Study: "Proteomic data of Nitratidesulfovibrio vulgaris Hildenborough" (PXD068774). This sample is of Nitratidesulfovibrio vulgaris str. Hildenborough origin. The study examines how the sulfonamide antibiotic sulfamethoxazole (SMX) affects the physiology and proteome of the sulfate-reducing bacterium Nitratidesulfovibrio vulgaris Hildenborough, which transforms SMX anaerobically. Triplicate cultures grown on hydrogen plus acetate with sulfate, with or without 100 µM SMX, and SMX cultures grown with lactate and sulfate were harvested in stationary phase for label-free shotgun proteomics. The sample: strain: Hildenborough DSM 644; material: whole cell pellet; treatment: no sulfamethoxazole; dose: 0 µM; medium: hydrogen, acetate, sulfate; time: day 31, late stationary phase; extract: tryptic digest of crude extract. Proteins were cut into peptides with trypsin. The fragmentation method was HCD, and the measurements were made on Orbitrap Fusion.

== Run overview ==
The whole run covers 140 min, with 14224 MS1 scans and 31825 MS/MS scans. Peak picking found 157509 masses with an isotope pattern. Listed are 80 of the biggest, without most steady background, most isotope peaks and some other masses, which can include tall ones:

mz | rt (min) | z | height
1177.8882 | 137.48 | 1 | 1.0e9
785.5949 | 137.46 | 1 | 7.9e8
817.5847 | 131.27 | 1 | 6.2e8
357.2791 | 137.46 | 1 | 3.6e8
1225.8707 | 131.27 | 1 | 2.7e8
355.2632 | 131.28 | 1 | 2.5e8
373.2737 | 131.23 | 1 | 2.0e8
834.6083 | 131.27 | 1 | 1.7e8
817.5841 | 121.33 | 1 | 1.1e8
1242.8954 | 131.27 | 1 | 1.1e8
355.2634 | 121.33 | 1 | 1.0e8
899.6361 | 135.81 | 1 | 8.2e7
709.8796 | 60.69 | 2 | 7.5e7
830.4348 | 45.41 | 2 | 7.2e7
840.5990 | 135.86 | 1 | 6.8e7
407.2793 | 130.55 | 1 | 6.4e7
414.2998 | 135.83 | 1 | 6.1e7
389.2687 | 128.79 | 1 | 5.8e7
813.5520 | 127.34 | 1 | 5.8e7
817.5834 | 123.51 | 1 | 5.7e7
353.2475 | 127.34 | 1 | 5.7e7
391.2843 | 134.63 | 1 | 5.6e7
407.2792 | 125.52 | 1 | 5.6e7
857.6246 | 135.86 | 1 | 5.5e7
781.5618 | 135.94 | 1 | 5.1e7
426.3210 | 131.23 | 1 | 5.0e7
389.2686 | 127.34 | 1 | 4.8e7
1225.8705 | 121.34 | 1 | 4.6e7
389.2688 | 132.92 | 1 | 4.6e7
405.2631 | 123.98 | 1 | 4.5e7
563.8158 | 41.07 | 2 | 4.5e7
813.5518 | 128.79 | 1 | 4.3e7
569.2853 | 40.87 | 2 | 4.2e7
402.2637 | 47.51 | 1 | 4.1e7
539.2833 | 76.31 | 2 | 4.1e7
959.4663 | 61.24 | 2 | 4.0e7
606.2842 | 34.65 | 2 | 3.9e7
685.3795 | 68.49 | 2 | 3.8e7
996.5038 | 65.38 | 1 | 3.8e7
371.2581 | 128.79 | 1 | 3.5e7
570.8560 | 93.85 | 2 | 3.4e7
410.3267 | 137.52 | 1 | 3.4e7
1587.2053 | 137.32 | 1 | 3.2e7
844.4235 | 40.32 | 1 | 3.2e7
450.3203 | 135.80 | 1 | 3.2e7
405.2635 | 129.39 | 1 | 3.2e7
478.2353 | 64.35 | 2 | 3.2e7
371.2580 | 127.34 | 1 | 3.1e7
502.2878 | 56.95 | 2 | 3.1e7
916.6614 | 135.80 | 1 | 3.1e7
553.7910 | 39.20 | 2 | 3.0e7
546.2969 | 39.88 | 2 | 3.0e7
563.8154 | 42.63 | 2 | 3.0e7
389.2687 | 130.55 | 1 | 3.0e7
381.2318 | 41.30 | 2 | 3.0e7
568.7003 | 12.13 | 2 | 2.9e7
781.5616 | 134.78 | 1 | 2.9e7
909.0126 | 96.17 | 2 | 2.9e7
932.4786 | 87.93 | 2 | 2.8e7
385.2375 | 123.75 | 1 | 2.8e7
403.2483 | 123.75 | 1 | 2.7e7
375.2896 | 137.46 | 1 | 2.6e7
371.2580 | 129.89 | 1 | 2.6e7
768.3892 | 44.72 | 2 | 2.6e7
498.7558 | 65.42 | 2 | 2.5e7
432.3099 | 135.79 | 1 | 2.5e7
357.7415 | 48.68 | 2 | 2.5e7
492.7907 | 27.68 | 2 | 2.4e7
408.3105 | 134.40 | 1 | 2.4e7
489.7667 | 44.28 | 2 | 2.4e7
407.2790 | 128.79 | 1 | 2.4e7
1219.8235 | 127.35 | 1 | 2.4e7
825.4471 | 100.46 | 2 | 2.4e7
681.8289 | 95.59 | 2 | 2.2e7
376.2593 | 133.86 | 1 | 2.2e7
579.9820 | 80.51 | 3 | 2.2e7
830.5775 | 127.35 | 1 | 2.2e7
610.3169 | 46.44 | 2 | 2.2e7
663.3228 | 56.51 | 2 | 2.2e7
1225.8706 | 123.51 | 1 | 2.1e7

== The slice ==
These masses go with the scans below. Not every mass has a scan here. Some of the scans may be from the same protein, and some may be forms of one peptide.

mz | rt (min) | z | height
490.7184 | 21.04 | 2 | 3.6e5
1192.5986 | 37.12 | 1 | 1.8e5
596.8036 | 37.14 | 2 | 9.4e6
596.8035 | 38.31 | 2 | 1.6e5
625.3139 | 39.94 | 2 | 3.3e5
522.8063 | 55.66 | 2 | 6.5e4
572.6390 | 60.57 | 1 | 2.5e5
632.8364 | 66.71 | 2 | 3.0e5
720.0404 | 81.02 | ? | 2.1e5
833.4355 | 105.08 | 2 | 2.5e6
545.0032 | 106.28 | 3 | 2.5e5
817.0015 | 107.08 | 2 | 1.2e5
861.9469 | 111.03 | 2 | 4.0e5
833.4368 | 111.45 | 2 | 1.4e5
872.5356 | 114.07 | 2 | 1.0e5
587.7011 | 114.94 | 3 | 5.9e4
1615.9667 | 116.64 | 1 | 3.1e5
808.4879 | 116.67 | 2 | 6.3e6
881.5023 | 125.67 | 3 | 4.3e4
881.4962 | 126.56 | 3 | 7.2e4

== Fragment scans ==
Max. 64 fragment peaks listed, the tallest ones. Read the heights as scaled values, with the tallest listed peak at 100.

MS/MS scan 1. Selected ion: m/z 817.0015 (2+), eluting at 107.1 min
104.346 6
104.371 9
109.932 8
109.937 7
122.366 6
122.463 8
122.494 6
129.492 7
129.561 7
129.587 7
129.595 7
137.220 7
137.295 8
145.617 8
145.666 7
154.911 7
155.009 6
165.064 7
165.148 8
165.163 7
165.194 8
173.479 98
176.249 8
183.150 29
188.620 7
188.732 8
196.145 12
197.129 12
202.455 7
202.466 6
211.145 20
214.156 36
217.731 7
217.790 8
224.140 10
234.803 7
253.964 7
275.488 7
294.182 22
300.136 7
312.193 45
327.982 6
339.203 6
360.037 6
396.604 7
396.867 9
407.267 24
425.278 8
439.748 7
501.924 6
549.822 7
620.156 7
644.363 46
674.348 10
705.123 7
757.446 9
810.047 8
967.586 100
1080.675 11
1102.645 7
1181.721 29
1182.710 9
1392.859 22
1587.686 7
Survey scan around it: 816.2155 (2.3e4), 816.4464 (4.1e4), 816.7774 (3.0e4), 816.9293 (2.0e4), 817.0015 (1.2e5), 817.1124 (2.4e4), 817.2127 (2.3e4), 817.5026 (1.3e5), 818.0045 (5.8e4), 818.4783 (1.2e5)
Matched peaks: {"967.586": "y9", "644.363": "y6", "312.193": "internal-PIT", "214.156": "a2", "1181.721": "y11", "294.182": "internal-PIT-H2O", "1080.675": "y10", "224.140": "b2-H2O", "757.446": "y7", "425.278": "internal-LPIT", "339.203": "b3"}
Ranking:
- QLPITLPILPIASEK (90%)
From: ATP synthase gamma chain (atpG, Q72E03)

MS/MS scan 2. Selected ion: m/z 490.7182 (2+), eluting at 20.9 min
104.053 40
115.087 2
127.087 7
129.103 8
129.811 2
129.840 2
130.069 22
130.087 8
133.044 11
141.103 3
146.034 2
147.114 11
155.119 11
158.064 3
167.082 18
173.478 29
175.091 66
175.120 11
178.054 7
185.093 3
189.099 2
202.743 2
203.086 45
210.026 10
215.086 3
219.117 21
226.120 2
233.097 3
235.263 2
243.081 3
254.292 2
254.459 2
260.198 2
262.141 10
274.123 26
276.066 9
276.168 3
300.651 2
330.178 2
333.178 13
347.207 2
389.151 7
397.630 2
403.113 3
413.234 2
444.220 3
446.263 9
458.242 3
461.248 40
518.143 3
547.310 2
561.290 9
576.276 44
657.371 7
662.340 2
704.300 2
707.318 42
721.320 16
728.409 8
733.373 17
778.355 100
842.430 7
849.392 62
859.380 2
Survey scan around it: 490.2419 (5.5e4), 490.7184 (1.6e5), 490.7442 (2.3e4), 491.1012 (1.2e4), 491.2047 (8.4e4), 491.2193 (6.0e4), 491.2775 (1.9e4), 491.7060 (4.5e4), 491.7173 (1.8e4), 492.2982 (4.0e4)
Matched peaks: {"778.355": "y7", "175.091": "a2", "849.392": "y8", "203.086": "b2", "576.276": "y5", "707.318": "y6", "104.053": "imm(M)", "461.248": "y4", "274.123": "b3", "175.120": "y1", "389.151": "internal-AAMD", "276.168": "y2", "444.220": "y4-NH3", "347.207": "y3", "330.178": "y3-NH3"}
Ranking:
- MAAMDNATR (99%)
From: ATP synthase gamma chain (atpG, Q72E03)

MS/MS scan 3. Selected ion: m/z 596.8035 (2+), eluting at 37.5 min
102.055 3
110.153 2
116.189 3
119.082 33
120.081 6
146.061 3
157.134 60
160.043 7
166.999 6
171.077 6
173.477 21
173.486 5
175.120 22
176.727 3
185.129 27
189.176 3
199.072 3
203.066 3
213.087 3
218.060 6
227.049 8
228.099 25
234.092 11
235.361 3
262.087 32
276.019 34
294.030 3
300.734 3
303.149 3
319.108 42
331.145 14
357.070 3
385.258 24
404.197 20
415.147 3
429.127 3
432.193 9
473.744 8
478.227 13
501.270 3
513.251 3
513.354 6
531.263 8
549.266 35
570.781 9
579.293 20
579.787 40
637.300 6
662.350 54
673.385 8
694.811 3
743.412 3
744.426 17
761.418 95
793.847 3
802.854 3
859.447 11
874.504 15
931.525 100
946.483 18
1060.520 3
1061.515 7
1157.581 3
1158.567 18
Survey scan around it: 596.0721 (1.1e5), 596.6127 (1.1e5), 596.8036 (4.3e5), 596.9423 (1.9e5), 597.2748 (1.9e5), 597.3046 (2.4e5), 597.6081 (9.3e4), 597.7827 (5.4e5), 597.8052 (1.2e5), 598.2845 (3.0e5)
Matched peaks: {"931.525": "y9", "761.418": "y7", "157.134": "internal-LA-CO", "662.350": "y6", "319.108": "b3", "549.266": "y5", "262.087": "b2", "185.129": "internal-LA", "175.120": "y1", "404.197": "a4", "874.504": "y8", "331.145": "internal-C[+57.0215]GI", "478.227": "y4", "234.092": "a2", "432.193": "b4", "531.263": "b5", "218.060": "internal-C[+57.0215]G", "203.066": "internal-SD", "743.412": "y7-H2O", "513.251": "b5-H2O"}
Ranking:
- TC[+57.0215]GIVLATSDR (99%)
From: ATP synthase gamma chain (atpG, Q72E03)

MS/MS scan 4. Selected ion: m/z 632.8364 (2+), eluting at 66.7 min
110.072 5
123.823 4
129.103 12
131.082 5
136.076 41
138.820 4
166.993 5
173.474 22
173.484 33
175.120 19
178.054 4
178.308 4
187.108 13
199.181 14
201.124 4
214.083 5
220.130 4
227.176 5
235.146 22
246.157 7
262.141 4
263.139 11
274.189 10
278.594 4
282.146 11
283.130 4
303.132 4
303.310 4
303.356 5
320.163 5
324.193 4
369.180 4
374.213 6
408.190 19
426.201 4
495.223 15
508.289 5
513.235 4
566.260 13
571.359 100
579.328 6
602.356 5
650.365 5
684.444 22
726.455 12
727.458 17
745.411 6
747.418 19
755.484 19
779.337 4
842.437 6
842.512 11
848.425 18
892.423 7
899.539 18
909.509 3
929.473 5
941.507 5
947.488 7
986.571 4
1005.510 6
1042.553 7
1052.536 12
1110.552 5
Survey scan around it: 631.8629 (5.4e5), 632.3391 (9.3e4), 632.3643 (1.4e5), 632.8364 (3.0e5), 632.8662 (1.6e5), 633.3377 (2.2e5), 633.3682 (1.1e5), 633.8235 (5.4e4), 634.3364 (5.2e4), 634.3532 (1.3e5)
Matched peaks: {"175.120": "y1", "726.455": "y6", "274.189": "y2", "110.072": "imm(H)"}
Ranking:
- ADGSAHPLLEVR (90%)
From: ATP synthase gamma chain (atpG, Q72E03)

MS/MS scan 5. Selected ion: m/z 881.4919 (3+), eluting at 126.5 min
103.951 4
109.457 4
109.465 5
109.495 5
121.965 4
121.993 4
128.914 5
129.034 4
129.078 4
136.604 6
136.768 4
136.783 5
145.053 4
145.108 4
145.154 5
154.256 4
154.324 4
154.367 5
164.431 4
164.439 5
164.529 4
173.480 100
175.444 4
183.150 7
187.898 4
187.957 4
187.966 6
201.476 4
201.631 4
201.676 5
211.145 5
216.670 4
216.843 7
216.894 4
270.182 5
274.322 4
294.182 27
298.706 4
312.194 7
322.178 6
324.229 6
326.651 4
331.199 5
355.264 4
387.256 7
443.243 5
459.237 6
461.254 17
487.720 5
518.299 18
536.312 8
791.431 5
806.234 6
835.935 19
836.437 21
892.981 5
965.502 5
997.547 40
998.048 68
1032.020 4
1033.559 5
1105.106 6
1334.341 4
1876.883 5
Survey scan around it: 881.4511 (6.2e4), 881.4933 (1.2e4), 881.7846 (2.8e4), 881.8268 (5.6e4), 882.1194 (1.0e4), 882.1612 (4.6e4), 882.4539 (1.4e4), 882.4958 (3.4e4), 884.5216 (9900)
Matched peaks: {"998.048": "y19^2+ 13C", "997.547": "y19^2+", "294.182": "a3", "836.437": "y16^2+ 13C", "835.935": "y16^2+", "518.299": "b5-H2O", "536.312": "b5", "312.194": "internal-PIT", "324.229": "internal-LPI", "322.178": "b3", "331.199": "y3"}
Ranking:
- [-17.0265]-QLPITLPILPIASEKKDEAEAAPSK (60%)
From: ATP synthase gamma chain (atpG, Q72E03), if the peptide is right

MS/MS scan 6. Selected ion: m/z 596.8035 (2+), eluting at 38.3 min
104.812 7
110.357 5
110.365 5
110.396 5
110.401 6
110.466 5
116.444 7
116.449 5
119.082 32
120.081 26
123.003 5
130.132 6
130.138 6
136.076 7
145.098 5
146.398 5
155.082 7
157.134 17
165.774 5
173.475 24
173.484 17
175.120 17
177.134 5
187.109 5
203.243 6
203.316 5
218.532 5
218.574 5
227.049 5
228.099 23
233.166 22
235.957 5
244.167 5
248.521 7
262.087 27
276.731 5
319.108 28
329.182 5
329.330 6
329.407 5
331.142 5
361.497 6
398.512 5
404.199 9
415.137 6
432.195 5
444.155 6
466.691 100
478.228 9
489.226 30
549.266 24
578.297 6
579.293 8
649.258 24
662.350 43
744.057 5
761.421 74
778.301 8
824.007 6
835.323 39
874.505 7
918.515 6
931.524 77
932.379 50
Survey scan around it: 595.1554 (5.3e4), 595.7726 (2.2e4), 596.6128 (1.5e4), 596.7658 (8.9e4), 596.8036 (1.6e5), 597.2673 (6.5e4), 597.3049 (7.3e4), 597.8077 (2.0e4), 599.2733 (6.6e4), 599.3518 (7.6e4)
Same precursor as scan 3. Recurring here: scan 3's b4, y1, y4, y5, y6, y7, y8 and y9.
Matched peaks: {"931.524": "y9", "761.421": "y7", "662.350": "y6", "319.108": "b3", "262.087": "b2", "549.266": "y5", "175.120": "y1", "404.199": "a4", "478.228": "y4", "874.505": "y8", "432.195": "b4", "331.142": "internal-C[+57.0215]GI"}
Ranking:
- TC[+57.0215]GIVLATSDR (99%)
From: ATP synthase gamma chain (atpG, Q72E03)
Likely co-fragmented peptide: FLPGEC[+57.0215]PC[+57.0215]GR, 2+, precursor 596.77. Ions: y4 489.226, y5 649.258, y6 778.301, y7 835.323, y8 932.379

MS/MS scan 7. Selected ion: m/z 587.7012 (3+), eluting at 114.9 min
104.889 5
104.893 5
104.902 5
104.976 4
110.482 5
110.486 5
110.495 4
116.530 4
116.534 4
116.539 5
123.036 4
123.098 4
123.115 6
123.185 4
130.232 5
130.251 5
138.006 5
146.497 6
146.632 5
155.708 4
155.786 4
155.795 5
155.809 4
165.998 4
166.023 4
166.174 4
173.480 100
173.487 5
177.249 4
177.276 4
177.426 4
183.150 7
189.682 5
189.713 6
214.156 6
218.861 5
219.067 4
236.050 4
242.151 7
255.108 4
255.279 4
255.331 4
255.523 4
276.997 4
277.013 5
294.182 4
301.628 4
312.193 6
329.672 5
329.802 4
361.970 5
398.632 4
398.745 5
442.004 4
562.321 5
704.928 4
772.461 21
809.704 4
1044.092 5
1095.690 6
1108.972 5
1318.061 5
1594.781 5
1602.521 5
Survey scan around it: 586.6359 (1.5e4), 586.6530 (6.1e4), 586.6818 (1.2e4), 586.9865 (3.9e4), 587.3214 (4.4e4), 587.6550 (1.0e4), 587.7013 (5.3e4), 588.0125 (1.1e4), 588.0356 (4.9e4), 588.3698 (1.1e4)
Matched peaks: {"772.461": "y7", "242.151": "b2", "214.156": "a2", "1095.690": "y10", "562.321": "y5"}
Ranking:
- QLPITLPILPIASEKK (90%)
From: ATP synthase gamma chain (atpG, Q72E03)

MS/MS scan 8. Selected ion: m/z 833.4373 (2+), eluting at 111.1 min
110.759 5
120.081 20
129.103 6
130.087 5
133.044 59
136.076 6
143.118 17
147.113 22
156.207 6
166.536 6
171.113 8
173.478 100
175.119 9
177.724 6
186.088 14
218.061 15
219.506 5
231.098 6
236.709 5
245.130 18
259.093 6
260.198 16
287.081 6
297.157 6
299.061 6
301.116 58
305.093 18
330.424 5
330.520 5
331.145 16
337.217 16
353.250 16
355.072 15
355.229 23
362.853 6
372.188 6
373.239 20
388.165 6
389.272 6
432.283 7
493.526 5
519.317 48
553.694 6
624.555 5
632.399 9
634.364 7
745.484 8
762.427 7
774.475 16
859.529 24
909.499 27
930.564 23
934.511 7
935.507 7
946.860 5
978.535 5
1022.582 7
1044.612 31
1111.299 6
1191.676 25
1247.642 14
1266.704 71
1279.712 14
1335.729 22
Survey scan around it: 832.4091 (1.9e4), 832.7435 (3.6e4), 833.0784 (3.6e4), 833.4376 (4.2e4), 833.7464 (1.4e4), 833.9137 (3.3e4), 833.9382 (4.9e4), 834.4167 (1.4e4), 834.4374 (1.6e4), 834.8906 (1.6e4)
Matched peaks: {"133.044": "imm(C(cam))", "519.317": "y5", "1044.612": "y10", "1191.676": "y11", "859.529": "y8", "930.564": "y9", "147.113": "y1", "1335.729": "y13", "120.081": "imm(F)", "305.093": "internal-C[+57.0215]GS", "143.118": "a2", "331.145": "b3", "260.198": "y2", "632.399": "y6", "171.113": "b2", "745.484": "y7", "432.283": "y4", "388.165": "b4", "287.081": "internal-C[+57.0215]GS-H2O", "129.103": "y1-H2O", "130.087": "y1-NH3"}
Ranking:
- GLC[+57.0215]GSFNANLISTALK (99%)
From: ATP synthase gamma chain (atpG, Q72E03)

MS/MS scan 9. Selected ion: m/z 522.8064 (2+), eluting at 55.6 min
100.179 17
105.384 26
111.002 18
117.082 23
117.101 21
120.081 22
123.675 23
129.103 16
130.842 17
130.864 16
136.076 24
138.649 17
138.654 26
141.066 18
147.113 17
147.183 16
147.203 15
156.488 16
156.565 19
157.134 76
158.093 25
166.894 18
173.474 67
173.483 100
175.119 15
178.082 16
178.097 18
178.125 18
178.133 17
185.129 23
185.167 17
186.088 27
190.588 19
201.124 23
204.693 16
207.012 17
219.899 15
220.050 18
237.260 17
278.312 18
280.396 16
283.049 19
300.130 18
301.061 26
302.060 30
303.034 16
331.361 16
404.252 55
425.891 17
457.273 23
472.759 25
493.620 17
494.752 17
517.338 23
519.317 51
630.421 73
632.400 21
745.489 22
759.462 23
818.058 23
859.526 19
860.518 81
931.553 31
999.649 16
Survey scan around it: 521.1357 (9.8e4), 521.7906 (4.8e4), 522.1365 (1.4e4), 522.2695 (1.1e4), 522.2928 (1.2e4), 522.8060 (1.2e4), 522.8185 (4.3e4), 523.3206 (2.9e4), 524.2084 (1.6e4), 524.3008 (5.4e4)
Relative to scan 8, this peptide measures about 621.26 Da lighter. Recurring here: that scan's y1, y5, y6, y7 and y8.
Matched peaks: {"519.317": "y5", "186.088": "b2", "158.093": "a2", "457.273": "y9-NH3^2+", "745.489": "y7", "632.400": "y6", "859.526": "y8", "300.130": "b3", "147.113": "y1", "129.103": "y1-H2O"}
Ranking:
- NANLISTALK (80%)
From: ATP synthase gamma chain (atpG, Q72E03), if the peptide is right

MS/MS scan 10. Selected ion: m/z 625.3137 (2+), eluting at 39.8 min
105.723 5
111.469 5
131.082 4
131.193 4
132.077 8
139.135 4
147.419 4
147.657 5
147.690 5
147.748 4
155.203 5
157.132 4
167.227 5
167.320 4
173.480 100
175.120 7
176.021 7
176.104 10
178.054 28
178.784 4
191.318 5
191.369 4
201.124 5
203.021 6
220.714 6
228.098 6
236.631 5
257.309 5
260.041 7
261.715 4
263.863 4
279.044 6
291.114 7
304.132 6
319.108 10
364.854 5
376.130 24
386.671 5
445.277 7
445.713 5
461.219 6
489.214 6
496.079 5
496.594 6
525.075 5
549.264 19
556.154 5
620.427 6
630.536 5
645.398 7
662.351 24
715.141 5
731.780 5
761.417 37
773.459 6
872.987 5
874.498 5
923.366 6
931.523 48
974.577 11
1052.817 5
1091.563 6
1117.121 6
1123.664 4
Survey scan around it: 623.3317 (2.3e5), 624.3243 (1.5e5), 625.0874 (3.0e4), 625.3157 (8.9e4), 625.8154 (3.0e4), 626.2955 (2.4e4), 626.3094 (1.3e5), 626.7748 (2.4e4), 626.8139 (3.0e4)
Against scan 3, this peptide measures about 57.02 Da heavier. Shared peaks include scan 3's y1, y5, y6, y7, y8 and y9. Shifted by that mass: that scan's b2 to 319.108, b3 to 376.130, b4 to 489.214.
Matched peaks: {"931.523": "y9", "761.417": "y7", "662.351": "y6", "376.130": "b3", "549.264": "y5", "319.108": "b2", "291.114": "a2", "175.120": "y1", "489.214": "b4", "1091.563": "y10", "461.219": "a4", "874.498": "y8", "131.082": "a1"}
Ranking:
- [+57.0215]-TC[+57.0215]GIVLATSDR (85%)
From: ATP synthase gamma chain (atpG, Q72E03)

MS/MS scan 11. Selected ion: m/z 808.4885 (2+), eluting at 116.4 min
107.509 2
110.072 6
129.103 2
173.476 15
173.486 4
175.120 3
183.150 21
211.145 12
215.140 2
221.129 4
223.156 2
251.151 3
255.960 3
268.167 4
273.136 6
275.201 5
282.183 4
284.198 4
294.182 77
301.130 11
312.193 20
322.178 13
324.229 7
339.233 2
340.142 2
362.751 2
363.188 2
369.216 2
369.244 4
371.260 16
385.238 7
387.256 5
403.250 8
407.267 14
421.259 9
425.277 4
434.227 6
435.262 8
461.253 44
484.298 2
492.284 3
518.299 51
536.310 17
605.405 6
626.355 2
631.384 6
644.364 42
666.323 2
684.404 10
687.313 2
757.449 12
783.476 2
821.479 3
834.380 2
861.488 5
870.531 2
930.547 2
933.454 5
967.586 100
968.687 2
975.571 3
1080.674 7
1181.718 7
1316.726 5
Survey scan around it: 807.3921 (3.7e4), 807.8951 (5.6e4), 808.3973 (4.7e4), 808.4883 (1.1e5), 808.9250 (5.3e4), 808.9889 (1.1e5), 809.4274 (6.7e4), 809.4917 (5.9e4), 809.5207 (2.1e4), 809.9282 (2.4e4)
Against scan 1, the neutral mass is about 17.03 Da lighter. Shared peaks include that scan's y6, y7, y9, y10 and y11. Moved by the same mass: scan 1's b3 to 322.178.
Matched peaks: {"967.586": "y9", "294.182": "a3", "518.299": "b5-H2O", "644.364": "y6", "183.150": "internal-LP-CO", "312.193": "internal-PIT", "536.310": "b5", "407.267": "a4", "322.178": "b3", "211.145": "internal-LP", "757.449": "y7", "435.262": "b4", "1080.674": "y10", "324.229": "internal-LPI", "1181.718": "y11", "631.384": "b6-H2O", "605.405": "internal-PILPIA", "434.227": "y4", "425.277": "internal-LPIT", "282.183": "internal-PIA", "369.216": "internal-PIAS", "215.140": "internal-IT", "484.298": "y9^2+", "626.355": "y6-H2O", "363.188": "y3", "129.103": "y1-H2O", "870.531": "y8"}
Ranking:
- [-17.0265]-QLPITLPILPIASEK (99%)
From: ATP synthase gamma chain (atpG, Q72E03)

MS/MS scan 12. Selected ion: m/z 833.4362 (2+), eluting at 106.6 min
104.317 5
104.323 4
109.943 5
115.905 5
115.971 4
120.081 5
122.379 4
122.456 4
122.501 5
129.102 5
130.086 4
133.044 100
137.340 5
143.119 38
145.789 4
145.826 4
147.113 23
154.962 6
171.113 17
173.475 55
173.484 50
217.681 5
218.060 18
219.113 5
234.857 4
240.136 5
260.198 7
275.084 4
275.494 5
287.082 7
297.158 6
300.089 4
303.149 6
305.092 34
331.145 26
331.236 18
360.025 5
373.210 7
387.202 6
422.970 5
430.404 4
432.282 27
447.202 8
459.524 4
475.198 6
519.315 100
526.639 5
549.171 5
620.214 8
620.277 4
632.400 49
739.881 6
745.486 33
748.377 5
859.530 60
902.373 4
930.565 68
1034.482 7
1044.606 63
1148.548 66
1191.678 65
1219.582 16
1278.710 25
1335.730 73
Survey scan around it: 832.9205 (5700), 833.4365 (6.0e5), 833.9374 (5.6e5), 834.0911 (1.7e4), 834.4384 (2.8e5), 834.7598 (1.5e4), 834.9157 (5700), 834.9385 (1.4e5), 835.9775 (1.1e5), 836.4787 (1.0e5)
The same precursor as scan 8, but 4 min earlier. The peaks in common include scan 8's y5, y6, y7, y8, y9, y10, y11 and y13.
Matched peaks: {"519.315": "y5", "133.044": "imm(C(cam))", "1335.730": "y13", "930.565": "y9", "1191.678": "y11", "1044.606": "y10", "859.530": "y8", "632.400": "y6", "143.119": "a2", "305.092": "internal-C[+57.0215]GS", "745.486": "y7", "432.282": "y4", "331.145": "b3", "1278.710": "y12", "147.113": "y1", "218.060": "internal-C[+57.0215]G", "331.236": "y3", "171.113": "b2", "447.202": "a5", "373.210": "internal-ISTA", "287.082": "internal-C[+57.0215]GS-H2O", "1034.482": "b10", "260.198": "y2", "303.149": "a3", "475.198": "b5", "129.102": "y1-H2O", "120.081": "imm(F)", "130.086": "y1-NH3"}
Ranking:
- GLC[+57.0215]GSFNANLISTALK (99%)
From: ATP synthase gamma chain (atpG, Q72E03)

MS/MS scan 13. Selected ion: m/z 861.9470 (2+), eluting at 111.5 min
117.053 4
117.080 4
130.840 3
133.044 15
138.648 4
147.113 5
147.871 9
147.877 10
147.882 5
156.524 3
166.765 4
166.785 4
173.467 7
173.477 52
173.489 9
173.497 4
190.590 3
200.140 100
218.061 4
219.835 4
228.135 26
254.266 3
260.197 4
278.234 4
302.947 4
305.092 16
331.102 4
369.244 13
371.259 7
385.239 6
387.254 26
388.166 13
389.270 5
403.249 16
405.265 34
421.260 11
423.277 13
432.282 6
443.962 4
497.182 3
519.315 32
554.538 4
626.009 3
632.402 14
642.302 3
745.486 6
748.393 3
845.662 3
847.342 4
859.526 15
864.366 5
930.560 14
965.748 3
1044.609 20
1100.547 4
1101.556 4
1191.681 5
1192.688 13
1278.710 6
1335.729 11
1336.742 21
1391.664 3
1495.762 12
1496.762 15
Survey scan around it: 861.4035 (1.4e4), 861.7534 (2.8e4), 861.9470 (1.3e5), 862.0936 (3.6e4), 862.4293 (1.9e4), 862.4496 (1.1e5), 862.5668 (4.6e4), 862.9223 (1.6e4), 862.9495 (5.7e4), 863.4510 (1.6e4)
Relative to scan 8, this peptide measures about 57.02 Da heavier. The peaks in common include scan 8's y5, y6, y7, y8, y9, y10, y11 and y13. Shifted by that mass: that scan's b2 to 228.135, b3 to 388.166.
Matched peaks: {"200.140": "a2", "519.315": "y5", "228.135": "b2", "1044.609": "y10", "305.092": "internal-C[+57.0215]GS", "133.044": "imm(C(cam))", "859.526": "y8", "1496.762": "y14 13C", "632.402": "y6", "930.560": "y9", "388.166": "b3", "1495.762": "y14", "421.260": "y8-H2O^2+", "1335.729": "y13", "1278.710": "y12", "432.282": "y4", "745.486": "y7", "1191.681": "y11", "147.113": "y1", "864.366": "b8", "218.061": "internal-C[+57.0215]G", "847.342": "b8-NH3", "260.197": "y2"}
Ranking:
- [+57.0215]-GLC[+57.0215]GSFNANLISTALK (65%)
From: ATP synthase gamma chain (atpG, Q72E03), if the peptide is right

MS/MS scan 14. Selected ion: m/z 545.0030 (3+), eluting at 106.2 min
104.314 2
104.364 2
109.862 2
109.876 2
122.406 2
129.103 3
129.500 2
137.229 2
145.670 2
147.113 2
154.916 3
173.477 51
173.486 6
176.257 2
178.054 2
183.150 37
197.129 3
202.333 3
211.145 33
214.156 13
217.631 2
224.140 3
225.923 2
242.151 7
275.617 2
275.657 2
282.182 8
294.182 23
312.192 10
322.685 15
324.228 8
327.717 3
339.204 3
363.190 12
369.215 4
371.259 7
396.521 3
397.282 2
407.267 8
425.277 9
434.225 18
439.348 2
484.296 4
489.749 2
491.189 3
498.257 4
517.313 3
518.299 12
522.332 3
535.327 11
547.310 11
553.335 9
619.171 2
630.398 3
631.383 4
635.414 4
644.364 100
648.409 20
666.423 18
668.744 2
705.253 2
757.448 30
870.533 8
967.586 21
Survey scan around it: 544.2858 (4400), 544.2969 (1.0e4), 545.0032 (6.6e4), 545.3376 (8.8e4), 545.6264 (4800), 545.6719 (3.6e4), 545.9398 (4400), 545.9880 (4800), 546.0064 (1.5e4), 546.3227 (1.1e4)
The same neutral mass as scan 1, at another charge. Recurring here: scan 1's b3, y6, y7 and y9.
Matched peaks: {"644.364": "y6", "183.150": "internal-LP-CO", "211.145": "internal-LP", "757.448": "y7", "294.182": "internal-PIT-H2O", "967.586": "y9", "648.409": "b6-H2O", "666.423": "b6", "434.225": "y4", "322.685": "y6^2+", "214.156": "a2", "363.190": "y3", "535.327": "b5-H2O", "547.310": "y5", "312.192": "internal-PIT", "425.277": "internal-LPIT", "553.335": "b5", "282.182": "internal-PIA", "324.228": "internal-LPI", "870.533": "y8", "242.151": "b2", "498.257": "internal-PIASE", "484.296": "y9^2+", "635.414": "internal-PITLPI", "369.215": "internal-PIAS", "129.103": "y1-H2O", "224.140": "b2-H2O", "339.204": "b3", "522.332": "internal-PITLP", "147.113": "y1"}
Ranking:
- QLPITLPILPIASEK (99%)
From: ATP synthase gamma chain (atpG, Q72E03)

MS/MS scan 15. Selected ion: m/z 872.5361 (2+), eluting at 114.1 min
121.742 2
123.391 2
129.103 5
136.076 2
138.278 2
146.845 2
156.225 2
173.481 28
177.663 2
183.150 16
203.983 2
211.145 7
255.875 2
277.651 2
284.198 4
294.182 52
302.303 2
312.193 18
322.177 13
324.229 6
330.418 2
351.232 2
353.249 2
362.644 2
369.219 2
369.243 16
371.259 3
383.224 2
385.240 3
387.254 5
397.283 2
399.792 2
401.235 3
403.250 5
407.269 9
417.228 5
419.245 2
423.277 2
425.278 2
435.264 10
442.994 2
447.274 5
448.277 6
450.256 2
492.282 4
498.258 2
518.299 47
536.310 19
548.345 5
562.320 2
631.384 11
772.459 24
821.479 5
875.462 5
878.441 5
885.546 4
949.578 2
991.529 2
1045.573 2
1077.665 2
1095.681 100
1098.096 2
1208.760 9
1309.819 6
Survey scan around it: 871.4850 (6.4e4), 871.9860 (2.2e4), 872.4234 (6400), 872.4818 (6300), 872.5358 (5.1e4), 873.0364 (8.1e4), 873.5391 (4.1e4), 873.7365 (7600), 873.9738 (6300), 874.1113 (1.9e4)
Compared with scan 7, this peptide measures about 17.02 Da lighter. The peaks in common include scan 7's y5, y7 and y10.
Matched peaks: {"1095.681": "y10", "294.182": "a3", "518.299": "b5-H2O", "772.459": "y7", "536.310": "b5", "312.193": "internal-PIT", "183.150": "internal-LP-CO", "322.177": "b3", "631.384": "b6-H2O", "435.264": "b4", "1208.760": "y11", "407.269": "a4", "211.145": "internal-LP", "1309.819": "y12", "324.229": "internal-LPI", "548.345": "y10^2+", "129.103": "y1-H2O", "885.546": "y8", "562.320": "y5", "498.258": "internal-PIASE", "1077.665": "y10-H2O", "425.278": "internal-LPIT"}
Ranking:
- [-17.0265]-QLPITLPILPIASEKK (90%)
From: ATP synthase gamma chain (atpG, Q72E03)

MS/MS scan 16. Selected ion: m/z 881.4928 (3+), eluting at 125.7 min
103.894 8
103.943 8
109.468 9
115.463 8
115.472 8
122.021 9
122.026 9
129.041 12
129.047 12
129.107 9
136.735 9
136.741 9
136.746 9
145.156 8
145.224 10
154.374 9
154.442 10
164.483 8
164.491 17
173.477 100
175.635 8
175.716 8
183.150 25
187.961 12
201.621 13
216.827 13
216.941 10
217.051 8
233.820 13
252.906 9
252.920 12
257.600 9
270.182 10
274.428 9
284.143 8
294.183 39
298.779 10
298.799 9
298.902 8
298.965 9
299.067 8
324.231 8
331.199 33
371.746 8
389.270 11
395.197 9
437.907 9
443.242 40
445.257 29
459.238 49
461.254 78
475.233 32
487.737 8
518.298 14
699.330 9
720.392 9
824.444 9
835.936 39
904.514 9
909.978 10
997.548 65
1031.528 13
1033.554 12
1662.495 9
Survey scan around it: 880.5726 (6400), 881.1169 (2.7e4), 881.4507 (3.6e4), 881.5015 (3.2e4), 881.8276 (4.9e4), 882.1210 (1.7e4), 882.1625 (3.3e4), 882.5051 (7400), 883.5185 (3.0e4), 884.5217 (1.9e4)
Matched peaks: {"997.548": "y19^2+", "294.183": "a3", "835.936": "y16^2+", "331.199": "y3", "518.298": "b5-H2O", "201.621": "y4^2+"}
Ranking:
- [-17.0265]-QLPITLPILPIASEKKDEAEAAPSK (60%)
From: ATP synthase gamma chain (atpG, Q72E03), if the peptide is right
Likely co-fragmented peptide: IGVYFDQSSIGGGLDVEALSDGVSKK, 3+, precursor 881.12. Ions: b3 270.182, y7 720.392, y9 904.514, y10 1033.554

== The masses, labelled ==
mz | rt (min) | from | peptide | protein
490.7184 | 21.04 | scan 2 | MAAMDNATR | atpG
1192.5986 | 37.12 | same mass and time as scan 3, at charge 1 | TC[+57.0215]GIVLATSDR | atpG
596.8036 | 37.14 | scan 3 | TC[+57.0215]GIVLATSDR | atpG
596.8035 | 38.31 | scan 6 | TC[+57.0215]GIVLATSDR | atpG
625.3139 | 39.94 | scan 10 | [+57.0215]-TC[+57.0215]GIVLATSDR | atpG
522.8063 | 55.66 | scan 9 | NANLISTALK (uncertain) | atpG, if the peptide is right
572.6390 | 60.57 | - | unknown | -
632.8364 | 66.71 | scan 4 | ADGSAHPLLEVR | atpG
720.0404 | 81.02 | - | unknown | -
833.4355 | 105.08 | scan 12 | GLC[+57.0215]GSFNANLISTALK | atpG
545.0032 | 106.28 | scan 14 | QLPITLPILPIASEK | atpG
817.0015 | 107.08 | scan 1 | QLPITLPILPIASEK | atpG
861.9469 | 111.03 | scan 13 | [+57.0215]-GLC[+57.0215]GSFNANLISTALK (uncertain) | atpG, if the peptide is right
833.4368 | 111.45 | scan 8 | GLC[+57.0215]GSFNANLISTALK | atpG
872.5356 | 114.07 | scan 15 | [-17.0265]-QLPITLPILPIASEKK | atpG
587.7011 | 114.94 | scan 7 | QLPITLPILPIASEKK | atpG
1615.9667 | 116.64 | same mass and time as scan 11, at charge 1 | [-17.0265]-QLPITLPILPIASEK | atpG
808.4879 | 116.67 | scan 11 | [-17.0265]-QLPITLPILPIASEK | atpG
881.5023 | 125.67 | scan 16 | [-17.0265]-QLPITLPILPIASEKKDEAEAAPSK (uncertain) | atpG, if the peptide is right
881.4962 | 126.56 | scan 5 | [-17.0265]-QLPITLPILPIASEKKDEAEAAPSK (uncertain) | atpG, if the peptide is right

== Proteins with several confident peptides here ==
- Scans 1, 2, 3, 4, 6, 7, 8, 10, 11, 12, 14 and 15: 6 peptides of ATP synthase gamma chain (atpG, Q72E03). These scans cover residues 60-71, 76-102, 182-197 and 246-254 of its 291 residues. Scans 5, 9, 13 and 16 may belong here too.